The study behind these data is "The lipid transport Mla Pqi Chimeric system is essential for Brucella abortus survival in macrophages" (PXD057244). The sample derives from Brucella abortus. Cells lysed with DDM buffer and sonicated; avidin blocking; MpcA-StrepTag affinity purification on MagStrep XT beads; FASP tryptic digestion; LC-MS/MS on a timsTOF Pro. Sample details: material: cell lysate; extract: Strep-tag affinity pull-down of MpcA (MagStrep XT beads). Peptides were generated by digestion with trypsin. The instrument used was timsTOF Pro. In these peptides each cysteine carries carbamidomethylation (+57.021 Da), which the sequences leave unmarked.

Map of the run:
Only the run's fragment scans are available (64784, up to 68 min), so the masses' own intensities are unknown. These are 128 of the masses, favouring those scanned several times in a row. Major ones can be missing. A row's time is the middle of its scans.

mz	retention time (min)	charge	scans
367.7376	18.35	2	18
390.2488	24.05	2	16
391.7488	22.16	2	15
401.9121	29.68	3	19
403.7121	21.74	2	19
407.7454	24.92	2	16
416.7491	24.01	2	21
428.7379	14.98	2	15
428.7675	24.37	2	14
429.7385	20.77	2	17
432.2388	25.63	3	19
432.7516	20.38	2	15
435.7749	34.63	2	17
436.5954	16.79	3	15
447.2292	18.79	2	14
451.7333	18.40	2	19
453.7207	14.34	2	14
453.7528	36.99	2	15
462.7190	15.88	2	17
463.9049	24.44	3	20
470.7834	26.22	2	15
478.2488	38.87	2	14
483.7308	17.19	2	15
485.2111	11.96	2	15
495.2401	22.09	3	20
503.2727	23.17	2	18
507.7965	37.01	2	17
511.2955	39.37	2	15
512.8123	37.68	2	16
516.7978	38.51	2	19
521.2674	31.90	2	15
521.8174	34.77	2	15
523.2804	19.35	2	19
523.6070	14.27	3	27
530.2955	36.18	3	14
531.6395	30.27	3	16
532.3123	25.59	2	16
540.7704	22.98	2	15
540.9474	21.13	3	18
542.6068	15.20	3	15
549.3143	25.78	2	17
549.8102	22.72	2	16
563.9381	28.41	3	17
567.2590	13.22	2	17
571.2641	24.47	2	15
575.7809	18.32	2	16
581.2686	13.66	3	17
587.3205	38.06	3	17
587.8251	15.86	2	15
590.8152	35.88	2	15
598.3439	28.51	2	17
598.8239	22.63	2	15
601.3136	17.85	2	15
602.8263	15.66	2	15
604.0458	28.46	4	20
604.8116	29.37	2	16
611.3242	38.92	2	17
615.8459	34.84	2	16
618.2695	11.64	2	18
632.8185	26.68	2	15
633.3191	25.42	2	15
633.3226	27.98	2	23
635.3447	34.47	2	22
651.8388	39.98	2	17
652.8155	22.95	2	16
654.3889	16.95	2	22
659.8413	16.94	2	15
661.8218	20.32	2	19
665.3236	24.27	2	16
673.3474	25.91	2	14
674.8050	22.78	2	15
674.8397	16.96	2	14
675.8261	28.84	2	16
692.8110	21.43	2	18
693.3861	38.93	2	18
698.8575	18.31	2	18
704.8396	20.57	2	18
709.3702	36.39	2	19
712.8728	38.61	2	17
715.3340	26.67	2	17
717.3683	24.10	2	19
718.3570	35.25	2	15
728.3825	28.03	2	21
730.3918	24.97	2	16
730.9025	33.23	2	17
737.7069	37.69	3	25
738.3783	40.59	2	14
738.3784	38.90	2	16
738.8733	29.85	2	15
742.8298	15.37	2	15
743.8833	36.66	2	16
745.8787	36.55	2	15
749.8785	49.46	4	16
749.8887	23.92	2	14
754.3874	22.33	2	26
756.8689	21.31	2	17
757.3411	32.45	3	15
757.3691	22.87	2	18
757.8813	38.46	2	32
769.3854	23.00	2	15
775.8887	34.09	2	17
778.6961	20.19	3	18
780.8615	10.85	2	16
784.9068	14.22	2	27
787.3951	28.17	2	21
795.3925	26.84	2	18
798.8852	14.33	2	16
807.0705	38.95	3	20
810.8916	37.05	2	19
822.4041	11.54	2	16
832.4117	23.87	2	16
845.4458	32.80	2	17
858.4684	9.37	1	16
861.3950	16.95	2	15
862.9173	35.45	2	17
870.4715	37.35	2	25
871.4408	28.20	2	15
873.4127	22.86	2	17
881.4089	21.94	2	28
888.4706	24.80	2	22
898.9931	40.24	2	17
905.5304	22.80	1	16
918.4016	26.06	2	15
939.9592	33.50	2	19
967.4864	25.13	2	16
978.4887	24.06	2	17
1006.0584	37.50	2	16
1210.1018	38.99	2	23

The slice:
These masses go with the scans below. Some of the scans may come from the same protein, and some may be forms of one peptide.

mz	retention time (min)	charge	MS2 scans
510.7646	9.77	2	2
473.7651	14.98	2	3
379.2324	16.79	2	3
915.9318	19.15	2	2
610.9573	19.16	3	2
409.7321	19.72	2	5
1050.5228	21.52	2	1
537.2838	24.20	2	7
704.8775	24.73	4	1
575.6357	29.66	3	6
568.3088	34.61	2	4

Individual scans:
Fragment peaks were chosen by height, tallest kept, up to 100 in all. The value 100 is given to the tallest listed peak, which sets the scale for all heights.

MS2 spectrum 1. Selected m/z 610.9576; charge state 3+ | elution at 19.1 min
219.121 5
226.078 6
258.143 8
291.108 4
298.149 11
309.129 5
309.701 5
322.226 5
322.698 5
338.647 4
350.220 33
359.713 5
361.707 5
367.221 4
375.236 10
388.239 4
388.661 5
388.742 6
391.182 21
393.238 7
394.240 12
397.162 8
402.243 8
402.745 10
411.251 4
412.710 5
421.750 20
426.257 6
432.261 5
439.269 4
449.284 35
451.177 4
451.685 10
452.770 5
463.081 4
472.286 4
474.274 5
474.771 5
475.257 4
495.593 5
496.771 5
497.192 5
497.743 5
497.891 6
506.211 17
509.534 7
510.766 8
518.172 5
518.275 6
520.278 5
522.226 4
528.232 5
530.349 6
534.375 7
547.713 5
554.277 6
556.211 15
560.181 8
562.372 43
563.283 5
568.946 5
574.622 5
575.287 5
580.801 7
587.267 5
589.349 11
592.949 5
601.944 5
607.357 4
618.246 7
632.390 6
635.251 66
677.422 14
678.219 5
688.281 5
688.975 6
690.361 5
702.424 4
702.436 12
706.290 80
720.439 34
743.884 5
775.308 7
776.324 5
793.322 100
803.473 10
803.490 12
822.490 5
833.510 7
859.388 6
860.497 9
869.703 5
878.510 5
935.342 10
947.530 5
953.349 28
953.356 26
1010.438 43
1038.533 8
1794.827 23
Best match: IVHVIGTTGCSAEDDEK, probability 0.99
Fragment annotation:
- 391.18: y3 +DEK
- 506.21: y4 +D
- 635.25: y5 +E
- 706.29: y6 +A
- 793.32: y7 +S
- 397.16: y7^2+
- 953.35: y8 +C
- 556.21: y10^2+ +TG
- 859.39: y16^2+
- 350.22: b3 +IVH
- 449.28: b4 +V
- 562.37: b5 +I
- 720.44: b7 +GT
- 411.25: b8^2+ +T
- 878.51: b9 +G
- 1038.53: b10 +C
- 563.28: b11^2+ +S
- 258.14: y2-H2O
- 309.13: y5-H2O^2+
- 688.28: y6-H2O
- 775.31: y7-H2O
- 935.34: y8-H2O
- 702.42: b7-H2O
- 803.47: b8-H2O
- 402.24: b8-H2O^2+
- 860.50: b9-H2O
- 510.77: b10-H2O^2+
- 554.28: b11-H2O^2+
- 322.23: a3
- 534.38: a5

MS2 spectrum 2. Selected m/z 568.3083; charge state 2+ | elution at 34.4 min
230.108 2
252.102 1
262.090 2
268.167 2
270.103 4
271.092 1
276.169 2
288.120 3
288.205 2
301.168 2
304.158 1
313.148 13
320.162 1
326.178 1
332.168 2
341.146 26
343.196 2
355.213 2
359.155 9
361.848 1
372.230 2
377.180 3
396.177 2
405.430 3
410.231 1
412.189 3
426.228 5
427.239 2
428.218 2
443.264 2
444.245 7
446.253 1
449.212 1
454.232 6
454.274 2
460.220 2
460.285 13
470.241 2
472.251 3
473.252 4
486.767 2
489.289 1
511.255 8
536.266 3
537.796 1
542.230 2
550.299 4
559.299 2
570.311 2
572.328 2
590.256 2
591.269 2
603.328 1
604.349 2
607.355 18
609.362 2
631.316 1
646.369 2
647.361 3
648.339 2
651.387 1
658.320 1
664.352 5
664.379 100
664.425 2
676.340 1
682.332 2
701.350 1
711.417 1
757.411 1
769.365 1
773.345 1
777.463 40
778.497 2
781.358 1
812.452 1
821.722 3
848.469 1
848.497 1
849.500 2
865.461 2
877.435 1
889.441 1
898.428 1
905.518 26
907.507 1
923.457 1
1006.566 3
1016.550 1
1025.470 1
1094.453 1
Best match: ETGAIGFATLR, probability 0.99
Fragment annotation:
- 288.21: y2 +LR
- 460.29: y4 +AT
- 607.36: y5 +F
- 664.38: y6 +G
- 777.46: y7 +I
- 848.50: y8 +A
- 905.52: y9 +G
- 1006.57: y10 +T
- 288.12: b3 +ETG
- 359.16: b4 +A
- 676.34: b7 +IGF
- 372.23: y3-NH3
- 443.26: y4-NH3
- 646.37: y6-H2O
- 647.36: y6-NH3
- 270.10: b3-H2O
- 341.15: b4-H2O
- 454.23: b5-H2O
- 511.26: b6-H2O
- 658.32: b7-H2O
- 559.30: precursor-H2O^2+
- 320.16: int(FAT)
- 343.20: int(TGAI)
- 377.18: int(GFAT)

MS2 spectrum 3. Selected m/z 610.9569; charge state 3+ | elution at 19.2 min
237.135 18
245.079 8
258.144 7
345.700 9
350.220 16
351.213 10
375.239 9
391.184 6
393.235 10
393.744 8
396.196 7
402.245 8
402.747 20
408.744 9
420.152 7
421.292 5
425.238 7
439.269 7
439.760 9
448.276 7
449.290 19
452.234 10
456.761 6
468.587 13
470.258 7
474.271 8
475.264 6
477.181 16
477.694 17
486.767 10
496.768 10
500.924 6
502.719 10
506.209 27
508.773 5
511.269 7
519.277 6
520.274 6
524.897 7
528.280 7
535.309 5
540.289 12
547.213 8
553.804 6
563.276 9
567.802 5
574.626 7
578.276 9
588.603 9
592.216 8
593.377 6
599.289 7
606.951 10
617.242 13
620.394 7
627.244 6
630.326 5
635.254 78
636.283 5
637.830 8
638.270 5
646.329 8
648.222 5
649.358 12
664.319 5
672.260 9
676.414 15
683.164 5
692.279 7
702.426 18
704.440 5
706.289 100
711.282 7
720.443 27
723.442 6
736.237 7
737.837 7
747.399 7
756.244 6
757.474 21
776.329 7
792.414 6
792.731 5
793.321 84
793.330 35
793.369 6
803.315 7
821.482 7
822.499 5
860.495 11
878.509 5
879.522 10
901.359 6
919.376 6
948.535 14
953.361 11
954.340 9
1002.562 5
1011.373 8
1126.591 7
Same precursor as scan 1 and at about the same time. The peaks in common include scan 1's b7, b9, y3, y4, y5, y6, y7 and y8.
Best match: IVHVIGTTGCSAEDDEK, probability 0.99
Fragment annotation:
- 391.18: y3 +DEK
- 506.21: y4 +D
- 635.25: y5 +E
- 706.29: y6 +A
- 793.32: y7 +S
- 953.36: y8 +C
- 477.18: y8^2+
- 350.22: b3 +IVH
- 449.29: b4 +V
- 720.44: b7 +IGT
- 821.48: b8 +T
- 878.51: b9 +G
- 439.76: b9^2+
- 258.14: y2-H2O
- 617.24: y5-H2O
- 547.21: y10-H2O^2+
- 702.43: b7-H2O
- 402.25: b8-H2O^2+
- 860.50: b9-H2O
- 421.29: a4
- 237.14: int(VH)
- 245.08: int(ED)

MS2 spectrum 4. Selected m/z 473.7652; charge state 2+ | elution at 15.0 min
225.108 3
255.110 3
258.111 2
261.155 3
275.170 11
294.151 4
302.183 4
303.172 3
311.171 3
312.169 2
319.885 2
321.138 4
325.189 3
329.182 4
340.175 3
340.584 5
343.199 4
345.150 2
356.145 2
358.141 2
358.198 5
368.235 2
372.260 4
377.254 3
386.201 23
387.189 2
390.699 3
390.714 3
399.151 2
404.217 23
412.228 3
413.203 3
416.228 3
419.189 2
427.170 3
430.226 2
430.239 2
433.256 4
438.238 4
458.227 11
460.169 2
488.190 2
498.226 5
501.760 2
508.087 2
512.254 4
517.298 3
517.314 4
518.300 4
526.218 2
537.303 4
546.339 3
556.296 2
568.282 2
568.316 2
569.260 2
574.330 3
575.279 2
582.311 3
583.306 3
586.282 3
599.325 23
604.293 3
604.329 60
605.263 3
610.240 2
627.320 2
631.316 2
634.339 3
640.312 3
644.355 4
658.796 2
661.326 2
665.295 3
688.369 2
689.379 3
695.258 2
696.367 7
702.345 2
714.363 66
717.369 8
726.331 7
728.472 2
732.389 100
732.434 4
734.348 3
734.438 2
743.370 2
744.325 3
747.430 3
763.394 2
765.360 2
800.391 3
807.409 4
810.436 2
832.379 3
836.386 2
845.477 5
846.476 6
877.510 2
Best match: TIQSIEGAK, probability 0.99
Fragment annotation:
- 275.17: y3 +GAK
- 404.22: y4 +E
- 517.30: y5 +I
- 604.33: y6 +S
- 732.39: y7 +Q
- 845.48: y8 +I
- 343.20: b3 +TIQ
- 430.23: b4 +S
- 386.20: y4-H2O
- 387.19: y4-NH3
- 294.15: y6-NH3^2+
- 325.19: b3-H2O
- 413.20: b4-NH3
- 258.11: int(EGA)
- 311.17: int(IQS-H2O)
- 329.18: int(IQS)
- 458.23: int(QSIE)

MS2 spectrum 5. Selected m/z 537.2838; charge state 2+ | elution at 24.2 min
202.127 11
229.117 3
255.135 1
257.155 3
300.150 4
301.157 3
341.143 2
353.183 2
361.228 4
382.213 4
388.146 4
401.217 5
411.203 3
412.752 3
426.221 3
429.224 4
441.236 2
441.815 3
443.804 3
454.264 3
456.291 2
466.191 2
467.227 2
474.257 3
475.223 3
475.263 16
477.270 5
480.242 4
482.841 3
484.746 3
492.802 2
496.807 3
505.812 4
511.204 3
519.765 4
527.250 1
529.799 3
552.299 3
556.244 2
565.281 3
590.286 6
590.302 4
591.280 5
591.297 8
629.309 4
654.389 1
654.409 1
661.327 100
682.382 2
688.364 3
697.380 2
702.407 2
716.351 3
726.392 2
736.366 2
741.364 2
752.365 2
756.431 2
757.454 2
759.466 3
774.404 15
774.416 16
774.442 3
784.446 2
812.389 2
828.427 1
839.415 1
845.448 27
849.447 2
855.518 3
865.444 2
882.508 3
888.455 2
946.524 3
Best match: DIALADNSVR, probability 0.99
Fragment annotation:
- 475.26: y4
- 590.29: y5 +D
- 661.33: y6 +A
- 774.42: y7 +L
- 845.45: y8 +A
- 229.12: b2 +DI
- 300.15: b3 +A
- 828.43: y8-NH3
- 388.15: int(ADNS)

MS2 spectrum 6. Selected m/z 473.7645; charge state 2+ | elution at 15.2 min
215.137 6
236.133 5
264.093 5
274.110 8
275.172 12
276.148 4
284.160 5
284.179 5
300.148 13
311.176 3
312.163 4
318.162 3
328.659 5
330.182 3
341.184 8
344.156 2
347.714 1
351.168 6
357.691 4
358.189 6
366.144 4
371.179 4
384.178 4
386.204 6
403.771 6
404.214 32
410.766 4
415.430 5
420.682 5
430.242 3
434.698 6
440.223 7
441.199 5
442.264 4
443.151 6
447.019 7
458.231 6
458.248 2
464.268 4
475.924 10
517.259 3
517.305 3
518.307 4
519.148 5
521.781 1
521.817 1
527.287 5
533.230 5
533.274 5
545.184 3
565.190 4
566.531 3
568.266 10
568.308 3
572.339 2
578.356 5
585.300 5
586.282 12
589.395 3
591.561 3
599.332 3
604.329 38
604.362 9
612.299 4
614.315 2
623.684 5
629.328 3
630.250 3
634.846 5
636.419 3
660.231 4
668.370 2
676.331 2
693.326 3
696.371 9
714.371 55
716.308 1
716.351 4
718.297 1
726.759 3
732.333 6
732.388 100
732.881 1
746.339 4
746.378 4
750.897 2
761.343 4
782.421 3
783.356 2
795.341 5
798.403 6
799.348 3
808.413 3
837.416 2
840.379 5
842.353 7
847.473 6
Same precursor as scan 4 and at about the same time. The peaks in common include scan 4's y3, y4, y6 and y7.
Best match: TIQSIEGAK, probability 0.99
Fragment annotation:
- 275.17: y3 +GAK
- 404.21: y4 +E
- 604.33: y6 +SI
- 732.39: y7 +Q
- 215.14: b2 +TI
- 386.20: y4-H2O
- 714.37: y7-H2O
- 357.69: y7-H2O^2+
- 358.19: y7-NH3^2+
- 442.26: int(IQSI)

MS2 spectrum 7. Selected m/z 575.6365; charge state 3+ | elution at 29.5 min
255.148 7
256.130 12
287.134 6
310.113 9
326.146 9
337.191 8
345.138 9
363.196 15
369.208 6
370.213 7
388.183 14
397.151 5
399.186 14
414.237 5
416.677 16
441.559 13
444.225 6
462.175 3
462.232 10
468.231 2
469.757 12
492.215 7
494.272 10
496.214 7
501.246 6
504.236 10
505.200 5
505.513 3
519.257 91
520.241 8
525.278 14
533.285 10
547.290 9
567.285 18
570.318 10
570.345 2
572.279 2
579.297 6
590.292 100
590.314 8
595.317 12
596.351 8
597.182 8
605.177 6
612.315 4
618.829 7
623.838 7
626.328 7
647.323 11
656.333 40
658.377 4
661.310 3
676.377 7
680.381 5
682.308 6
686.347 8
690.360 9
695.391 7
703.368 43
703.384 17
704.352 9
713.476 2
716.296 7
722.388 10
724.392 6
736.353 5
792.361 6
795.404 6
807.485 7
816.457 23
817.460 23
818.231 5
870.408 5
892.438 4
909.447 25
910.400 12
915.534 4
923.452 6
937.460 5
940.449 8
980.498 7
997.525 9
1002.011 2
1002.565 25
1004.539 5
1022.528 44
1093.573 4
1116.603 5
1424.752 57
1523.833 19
Best match: GGSVIGDHSVILAGTGER, probability 0.99
Fragment annotation:
- 462.23: y4
- 519.26: y5 +G
- 590.29: y6 +A
- 703.37: y7 +L
- 816.46: y8 +I
- 915.53: y9 +V
- 1002.57: y10 +S
- 570.32: y11^2+ +H
- 656.33: y13^2+ +GD
- 1424.75: y14 +I
- 1523.83: y15 +V
- 414.24: b5
- 909.45: b10
- 1022.53: b11 +I
- 287.13: y2-NH3
- 444.23: y4-H2O
- 501.25: y5-H2O
- 572.28: y6-H2O
- 686.35: y7-NH3
- 618.83: y12-H2O^2+
- 647.32: y13-H2O^2+
- 704.35: y14-NH3^2+
- 792.36: b9-H2O
- 397.15: int(GDHS)
- 817.46: y8 isotope

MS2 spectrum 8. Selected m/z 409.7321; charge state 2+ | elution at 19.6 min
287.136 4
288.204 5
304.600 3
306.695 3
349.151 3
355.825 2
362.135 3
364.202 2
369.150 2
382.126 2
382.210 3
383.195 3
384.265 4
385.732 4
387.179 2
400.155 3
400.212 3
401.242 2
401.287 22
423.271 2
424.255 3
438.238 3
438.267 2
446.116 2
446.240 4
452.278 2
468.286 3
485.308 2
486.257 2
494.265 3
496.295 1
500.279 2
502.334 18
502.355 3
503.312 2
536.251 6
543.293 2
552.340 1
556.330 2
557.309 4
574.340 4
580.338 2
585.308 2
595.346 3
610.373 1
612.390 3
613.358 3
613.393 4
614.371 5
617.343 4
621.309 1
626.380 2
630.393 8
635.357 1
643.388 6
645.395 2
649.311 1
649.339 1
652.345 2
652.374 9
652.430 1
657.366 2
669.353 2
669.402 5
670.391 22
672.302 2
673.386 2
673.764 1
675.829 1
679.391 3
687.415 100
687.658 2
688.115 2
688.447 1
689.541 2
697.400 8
Best match: MGQTLIR, probability 0.99
Fragment annotation:
- 288.20: y2 +IR
- 401.29: y3 +L
- 502.33: y4 +T
- 630.39: y5 +Q
- 687.42: y6 +G
- 384.27: y3-NH3
- 485.31: y4-NH3
- 306.70: y5-H2O^2+
- 669.40: y6-H2O
- 670.39: y6-NH3
- 287.14: int(GQT)

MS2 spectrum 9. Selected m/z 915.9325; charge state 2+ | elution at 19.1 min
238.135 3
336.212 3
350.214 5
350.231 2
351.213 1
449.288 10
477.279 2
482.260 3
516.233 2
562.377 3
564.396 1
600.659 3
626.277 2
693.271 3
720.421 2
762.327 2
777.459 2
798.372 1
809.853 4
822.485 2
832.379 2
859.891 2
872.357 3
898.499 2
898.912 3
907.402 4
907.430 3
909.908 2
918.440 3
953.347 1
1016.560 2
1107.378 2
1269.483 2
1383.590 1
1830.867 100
The same neutral mass as scan 1, in a different charge state and at about the same time. The peaks in common include scan 1's b3, b4, b5 and y8.
Best match: IVHVIGTTGCSAEDDEK, probability 0.90
Fragment annotation:
- 953.35: y8
- 1269.48: y12
- 809.85: y15^2+ +HVI
- 350.21: b3 +IVH
- 449.29: b4 +V
- 562.38: b5 +I
- 907.43: precursor-NH3^2+

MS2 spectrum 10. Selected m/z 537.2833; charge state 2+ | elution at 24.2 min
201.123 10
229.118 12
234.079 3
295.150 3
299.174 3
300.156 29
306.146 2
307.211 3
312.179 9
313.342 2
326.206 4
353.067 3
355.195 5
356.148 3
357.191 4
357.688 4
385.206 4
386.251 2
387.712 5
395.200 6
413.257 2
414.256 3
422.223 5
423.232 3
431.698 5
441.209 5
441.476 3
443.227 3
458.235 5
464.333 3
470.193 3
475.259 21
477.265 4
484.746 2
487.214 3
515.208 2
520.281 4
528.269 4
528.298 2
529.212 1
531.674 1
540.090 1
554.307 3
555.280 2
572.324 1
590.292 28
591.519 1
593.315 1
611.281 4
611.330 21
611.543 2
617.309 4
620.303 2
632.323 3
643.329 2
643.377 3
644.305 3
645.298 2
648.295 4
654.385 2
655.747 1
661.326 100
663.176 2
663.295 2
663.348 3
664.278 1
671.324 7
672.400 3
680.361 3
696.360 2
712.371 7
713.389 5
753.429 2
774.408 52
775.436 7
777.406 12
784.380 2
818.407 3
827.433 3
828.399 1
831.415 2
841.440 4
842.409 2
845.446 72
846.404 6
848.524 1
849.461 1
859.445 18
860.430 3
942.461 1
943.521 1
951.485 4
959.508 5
The same precursor as scan 5 and at about the same time. Shared peaks include that scan's b2, b3, y4, y5, y6, y7 and y8.
Best match: DIALADNSVR, probability 0.99
Fragment annotation:
- 475.26: y4
- 590.29: y5 +D
- 661.33: y6 +A
- 774.41: y7 +L
- 387.71: y7^2+
- 845.45: y8 +A
- 423.23: y8^2+
- 229.12: b2 +DI
- 300.16: b3 +A
- 458.24: y4-NH3
- 644.31: y6-NH3
- 827.43: y8-H2O
- 201.12: a2
- 528.27: precursor-H2O^2+
Looks chimeric with: NVFTGLEHR/2 at m/z 536.77, with y2 312.18, y4 554.31, y5 611.33, y6 712.37, y7 859.45

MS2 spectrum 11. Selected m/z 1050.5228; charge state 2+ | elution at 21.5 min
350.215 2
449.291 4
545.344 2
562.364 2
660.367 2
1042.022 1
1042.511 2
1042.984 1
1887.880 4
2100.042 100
Relative to scan 1, this peptide measures about 269.18 Da heavier. The peaks in common include that scan's b3, b4 and b5. Moved by the same mass: scan 1's y3 to 660.37 (y5 here).
Best match: IVHVIGTTGCSAEDDEKIR, probability 0.90
Fragment annotation:
- 545.34: y4
- 660.37: y5 +D
- 1887.88: y17
- 350.22: b3 +IVH
- 449.29: b4 +V
- 562.36: b5 +I
- 1042.02: precursor-NH3^2+
- 2100.04: precursor

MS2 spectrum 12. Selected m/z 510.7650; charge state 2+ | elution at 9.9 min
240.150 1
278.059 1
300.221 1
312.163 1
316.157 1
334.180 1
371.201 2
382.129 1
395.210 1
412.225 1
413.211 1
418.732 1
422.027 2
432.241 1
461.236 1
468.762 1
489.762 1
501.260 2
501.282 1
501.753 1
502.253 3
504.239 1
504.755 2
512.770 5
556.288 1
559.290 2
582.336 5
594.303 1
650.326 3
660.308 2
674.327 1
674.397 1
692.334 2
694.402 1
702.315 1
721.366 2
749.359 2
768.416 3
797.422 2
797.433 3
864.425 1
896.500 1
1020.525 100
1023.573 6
Best match: VRDGYTGPR, probability 0.90
Fragment annotation:
- 650.33: y6
- 461.24: y8^2+ +RD
- 371.20: b3 +VRD
- 692.33: b6 +GYT
- 749.36: b7 +G
- 312.16: y3-NH3
- 412.23: y4-H2O
- 413.21: y4-NH3
- 674.33: b6-H2O
- 721.37: a7
- 501.75: precursor-H2O^2+
- 502.25: precursor-NH3^2+
- 1020.53: precursor

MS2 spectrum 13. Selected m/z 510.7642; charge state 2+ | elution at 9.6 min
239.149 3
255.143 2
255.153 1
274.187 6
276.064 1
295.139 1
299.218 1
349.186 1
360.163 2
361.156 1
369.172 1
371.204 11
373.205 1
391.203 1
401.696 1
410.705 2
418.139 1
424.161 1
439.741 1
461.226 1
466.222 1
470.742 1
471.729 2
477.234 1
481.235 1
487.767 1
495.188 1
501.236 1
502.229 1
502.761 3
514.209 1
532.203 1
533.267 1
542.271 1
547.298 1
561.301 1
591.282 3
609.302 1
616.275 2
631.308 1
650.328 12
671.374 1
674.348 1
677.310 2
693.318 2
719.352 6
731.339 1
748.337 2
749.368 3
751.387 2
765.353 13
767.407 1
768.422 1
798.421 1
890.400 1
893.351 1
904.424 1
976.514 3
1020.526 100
Same precursor as scan 12 and at about the same time. Recurring here: that scan's b3, b7, y6 and y8^2+.
Best match: VRDGYTGPR, probability 0.99
Fragment annotation:
- 650.33: y6
- 765.35: y7 +D
- 461.23: y8^2+ +R
- 371.20: b3 +VRD
- 591.28: b5 +GY
- 749.37: b7 +TG
- 255.14: y2-NH3
- 748.34: y7-NH3
- 904.42: y8-NH3
- 239.15: b2-NH3
- 731.34: b7-H2O
- 1020.53: precursor

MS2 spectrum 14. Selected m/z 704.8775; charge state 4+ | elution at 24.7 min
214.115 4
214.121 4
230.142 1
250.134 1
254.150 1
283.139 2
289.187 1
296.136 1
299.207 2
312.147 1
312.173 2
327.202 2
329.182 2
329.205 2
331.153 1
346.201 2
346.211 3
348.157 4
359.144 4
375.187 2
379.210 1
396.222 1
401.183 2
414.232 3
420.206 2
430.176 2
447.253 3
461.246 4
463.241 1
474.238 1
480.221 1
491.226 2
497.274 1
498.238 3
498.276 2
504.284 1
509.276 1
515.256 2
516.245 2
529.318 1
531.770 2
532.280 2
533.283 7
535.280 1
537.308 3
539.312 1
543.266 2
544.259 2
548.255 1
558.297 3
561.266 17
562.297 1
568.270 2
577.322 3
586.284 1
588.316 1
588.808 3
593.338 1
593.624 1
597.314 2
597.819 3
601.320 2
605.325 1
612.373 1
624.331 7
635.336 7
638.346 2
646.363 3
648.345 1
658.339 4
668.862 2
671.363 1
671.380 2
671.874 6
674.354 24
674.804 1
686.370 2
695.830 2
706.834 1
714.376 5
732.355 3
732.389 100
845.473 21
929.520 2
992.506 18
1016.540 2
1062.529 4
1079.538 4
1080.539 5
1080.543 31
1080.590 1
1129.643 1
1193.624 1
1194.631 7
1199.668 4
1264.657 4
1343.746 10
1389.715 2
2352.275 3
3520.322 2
Best match: not identified
Part of the spectrum fits: AAALSM[Oxidation]IPTSTGAAK/2 at m/z 703.37, with y3 289.19, b4 327.20, y4 346.21, b5 414.23, y5 447.25, b6 561.27, y7 635.34, b7 674.35, y8 732.39, y9 845.47, y10 992.51, y11 1079.54

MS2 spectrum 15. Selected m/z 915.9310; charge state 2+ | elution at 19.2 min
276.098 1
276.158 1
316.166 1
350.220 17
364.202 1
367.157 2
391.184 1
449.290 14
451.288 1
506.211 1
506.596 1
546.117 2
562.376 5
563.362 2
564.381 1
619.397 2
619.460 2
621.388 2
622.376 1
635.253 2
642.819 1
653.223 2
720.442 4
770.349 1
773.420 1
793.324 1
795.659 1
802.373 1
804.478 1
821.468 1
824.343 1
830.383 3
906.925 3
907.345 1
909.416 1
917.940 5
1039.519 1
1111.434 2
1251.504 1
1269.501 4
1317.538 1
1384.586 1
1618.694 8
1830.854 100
Same neutral mass as scan 3, at another charge and at about the same time. The peaks in common include that scan's b3, b4, b7, y3, y4, y5 and y7.
Best match: IVHVIGTTGCSAEDDEK, probability 0.99
Fragment annotation:
- 276.16: y2 +EK
- 391.18: y3 +D
- 506.21: y4 +D
- 635.25: y5 +E
- 793.32: y7 +SA
- 1111.43: y10 +TGC
- 1269.50: y12 +GT
- 1618.69: y15 +HVI
- 350.22: b3 +IVH
- 449.29: b4 +V
- 562.38: b5 +I
- 619.40: b6 +G
- 720.44: b7 +T
- 1251.50: y12-H2O
- 906.93: precursor-H2O^2+
- 1830.85: precursor

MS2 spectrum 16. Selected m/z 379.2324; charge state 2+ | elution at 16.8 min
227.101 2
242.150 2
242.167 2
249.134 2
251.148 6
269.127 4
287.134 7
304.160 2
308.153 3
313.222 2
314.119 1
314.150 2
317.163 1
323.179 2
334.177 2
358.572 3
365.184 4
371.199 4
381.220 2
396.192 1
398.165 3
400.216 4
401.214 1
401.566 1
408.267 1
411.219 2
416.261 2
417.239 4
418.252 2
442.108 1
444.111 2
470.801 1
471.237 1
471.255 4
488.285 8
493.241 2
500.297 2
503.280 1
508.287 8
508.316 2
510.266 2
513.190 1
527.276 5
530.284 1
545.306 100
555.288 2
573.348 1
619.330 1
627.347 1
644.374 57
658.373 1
Best match: LVGAIER, probability 0.99
Fragment annotation:
- 304.16: y2 +ER
- 488.29: y4 +AI
- 545.31: y5 +G
- 644.37: y6 +V
- 287.13: y2-NH3
- 400.22: y3-NH3
- 471.26: y4-NH3
- 627.35: y6-NH3
- 242.15: int(GAI)

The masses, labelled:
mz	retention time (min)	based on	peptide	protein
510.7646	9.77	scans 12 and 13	VRDGYTGPR	dapB
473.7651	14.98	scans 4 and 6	TIQSIEGAK	dapB
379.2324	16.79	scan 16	LVGAIER	dapB
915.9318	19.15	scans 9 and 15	IVHVIGTTGCSAEDDEK	dapB
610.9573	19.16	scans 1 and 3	IVHVIGTTGCSAEDDEK	dapB
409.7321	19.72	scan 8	MGQTLIR	dapB
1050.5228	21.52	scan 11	IVHVIGTTGCSAEDDEKIR	dapB
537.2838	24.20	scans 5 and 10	DIALADNSVR	dapB
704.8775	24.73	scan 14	unassigned	-
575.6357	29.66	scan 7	GGSVIGDHSVILAGTGER	dapB
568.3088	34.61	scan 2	ETGAIGFATLR	dapB

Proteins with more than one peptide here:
- Scans 1, 2, 3, 4, 5, 6, 7, 8, 9, 10, 11, 12, 13, 15 and 16: 9 peptides of 4-hydroxy-tetrahydrodipicolinate reductase (dapB, Q576R4). These scans cover residues 12-34, 92-110 and 179-226 of its 268 residues.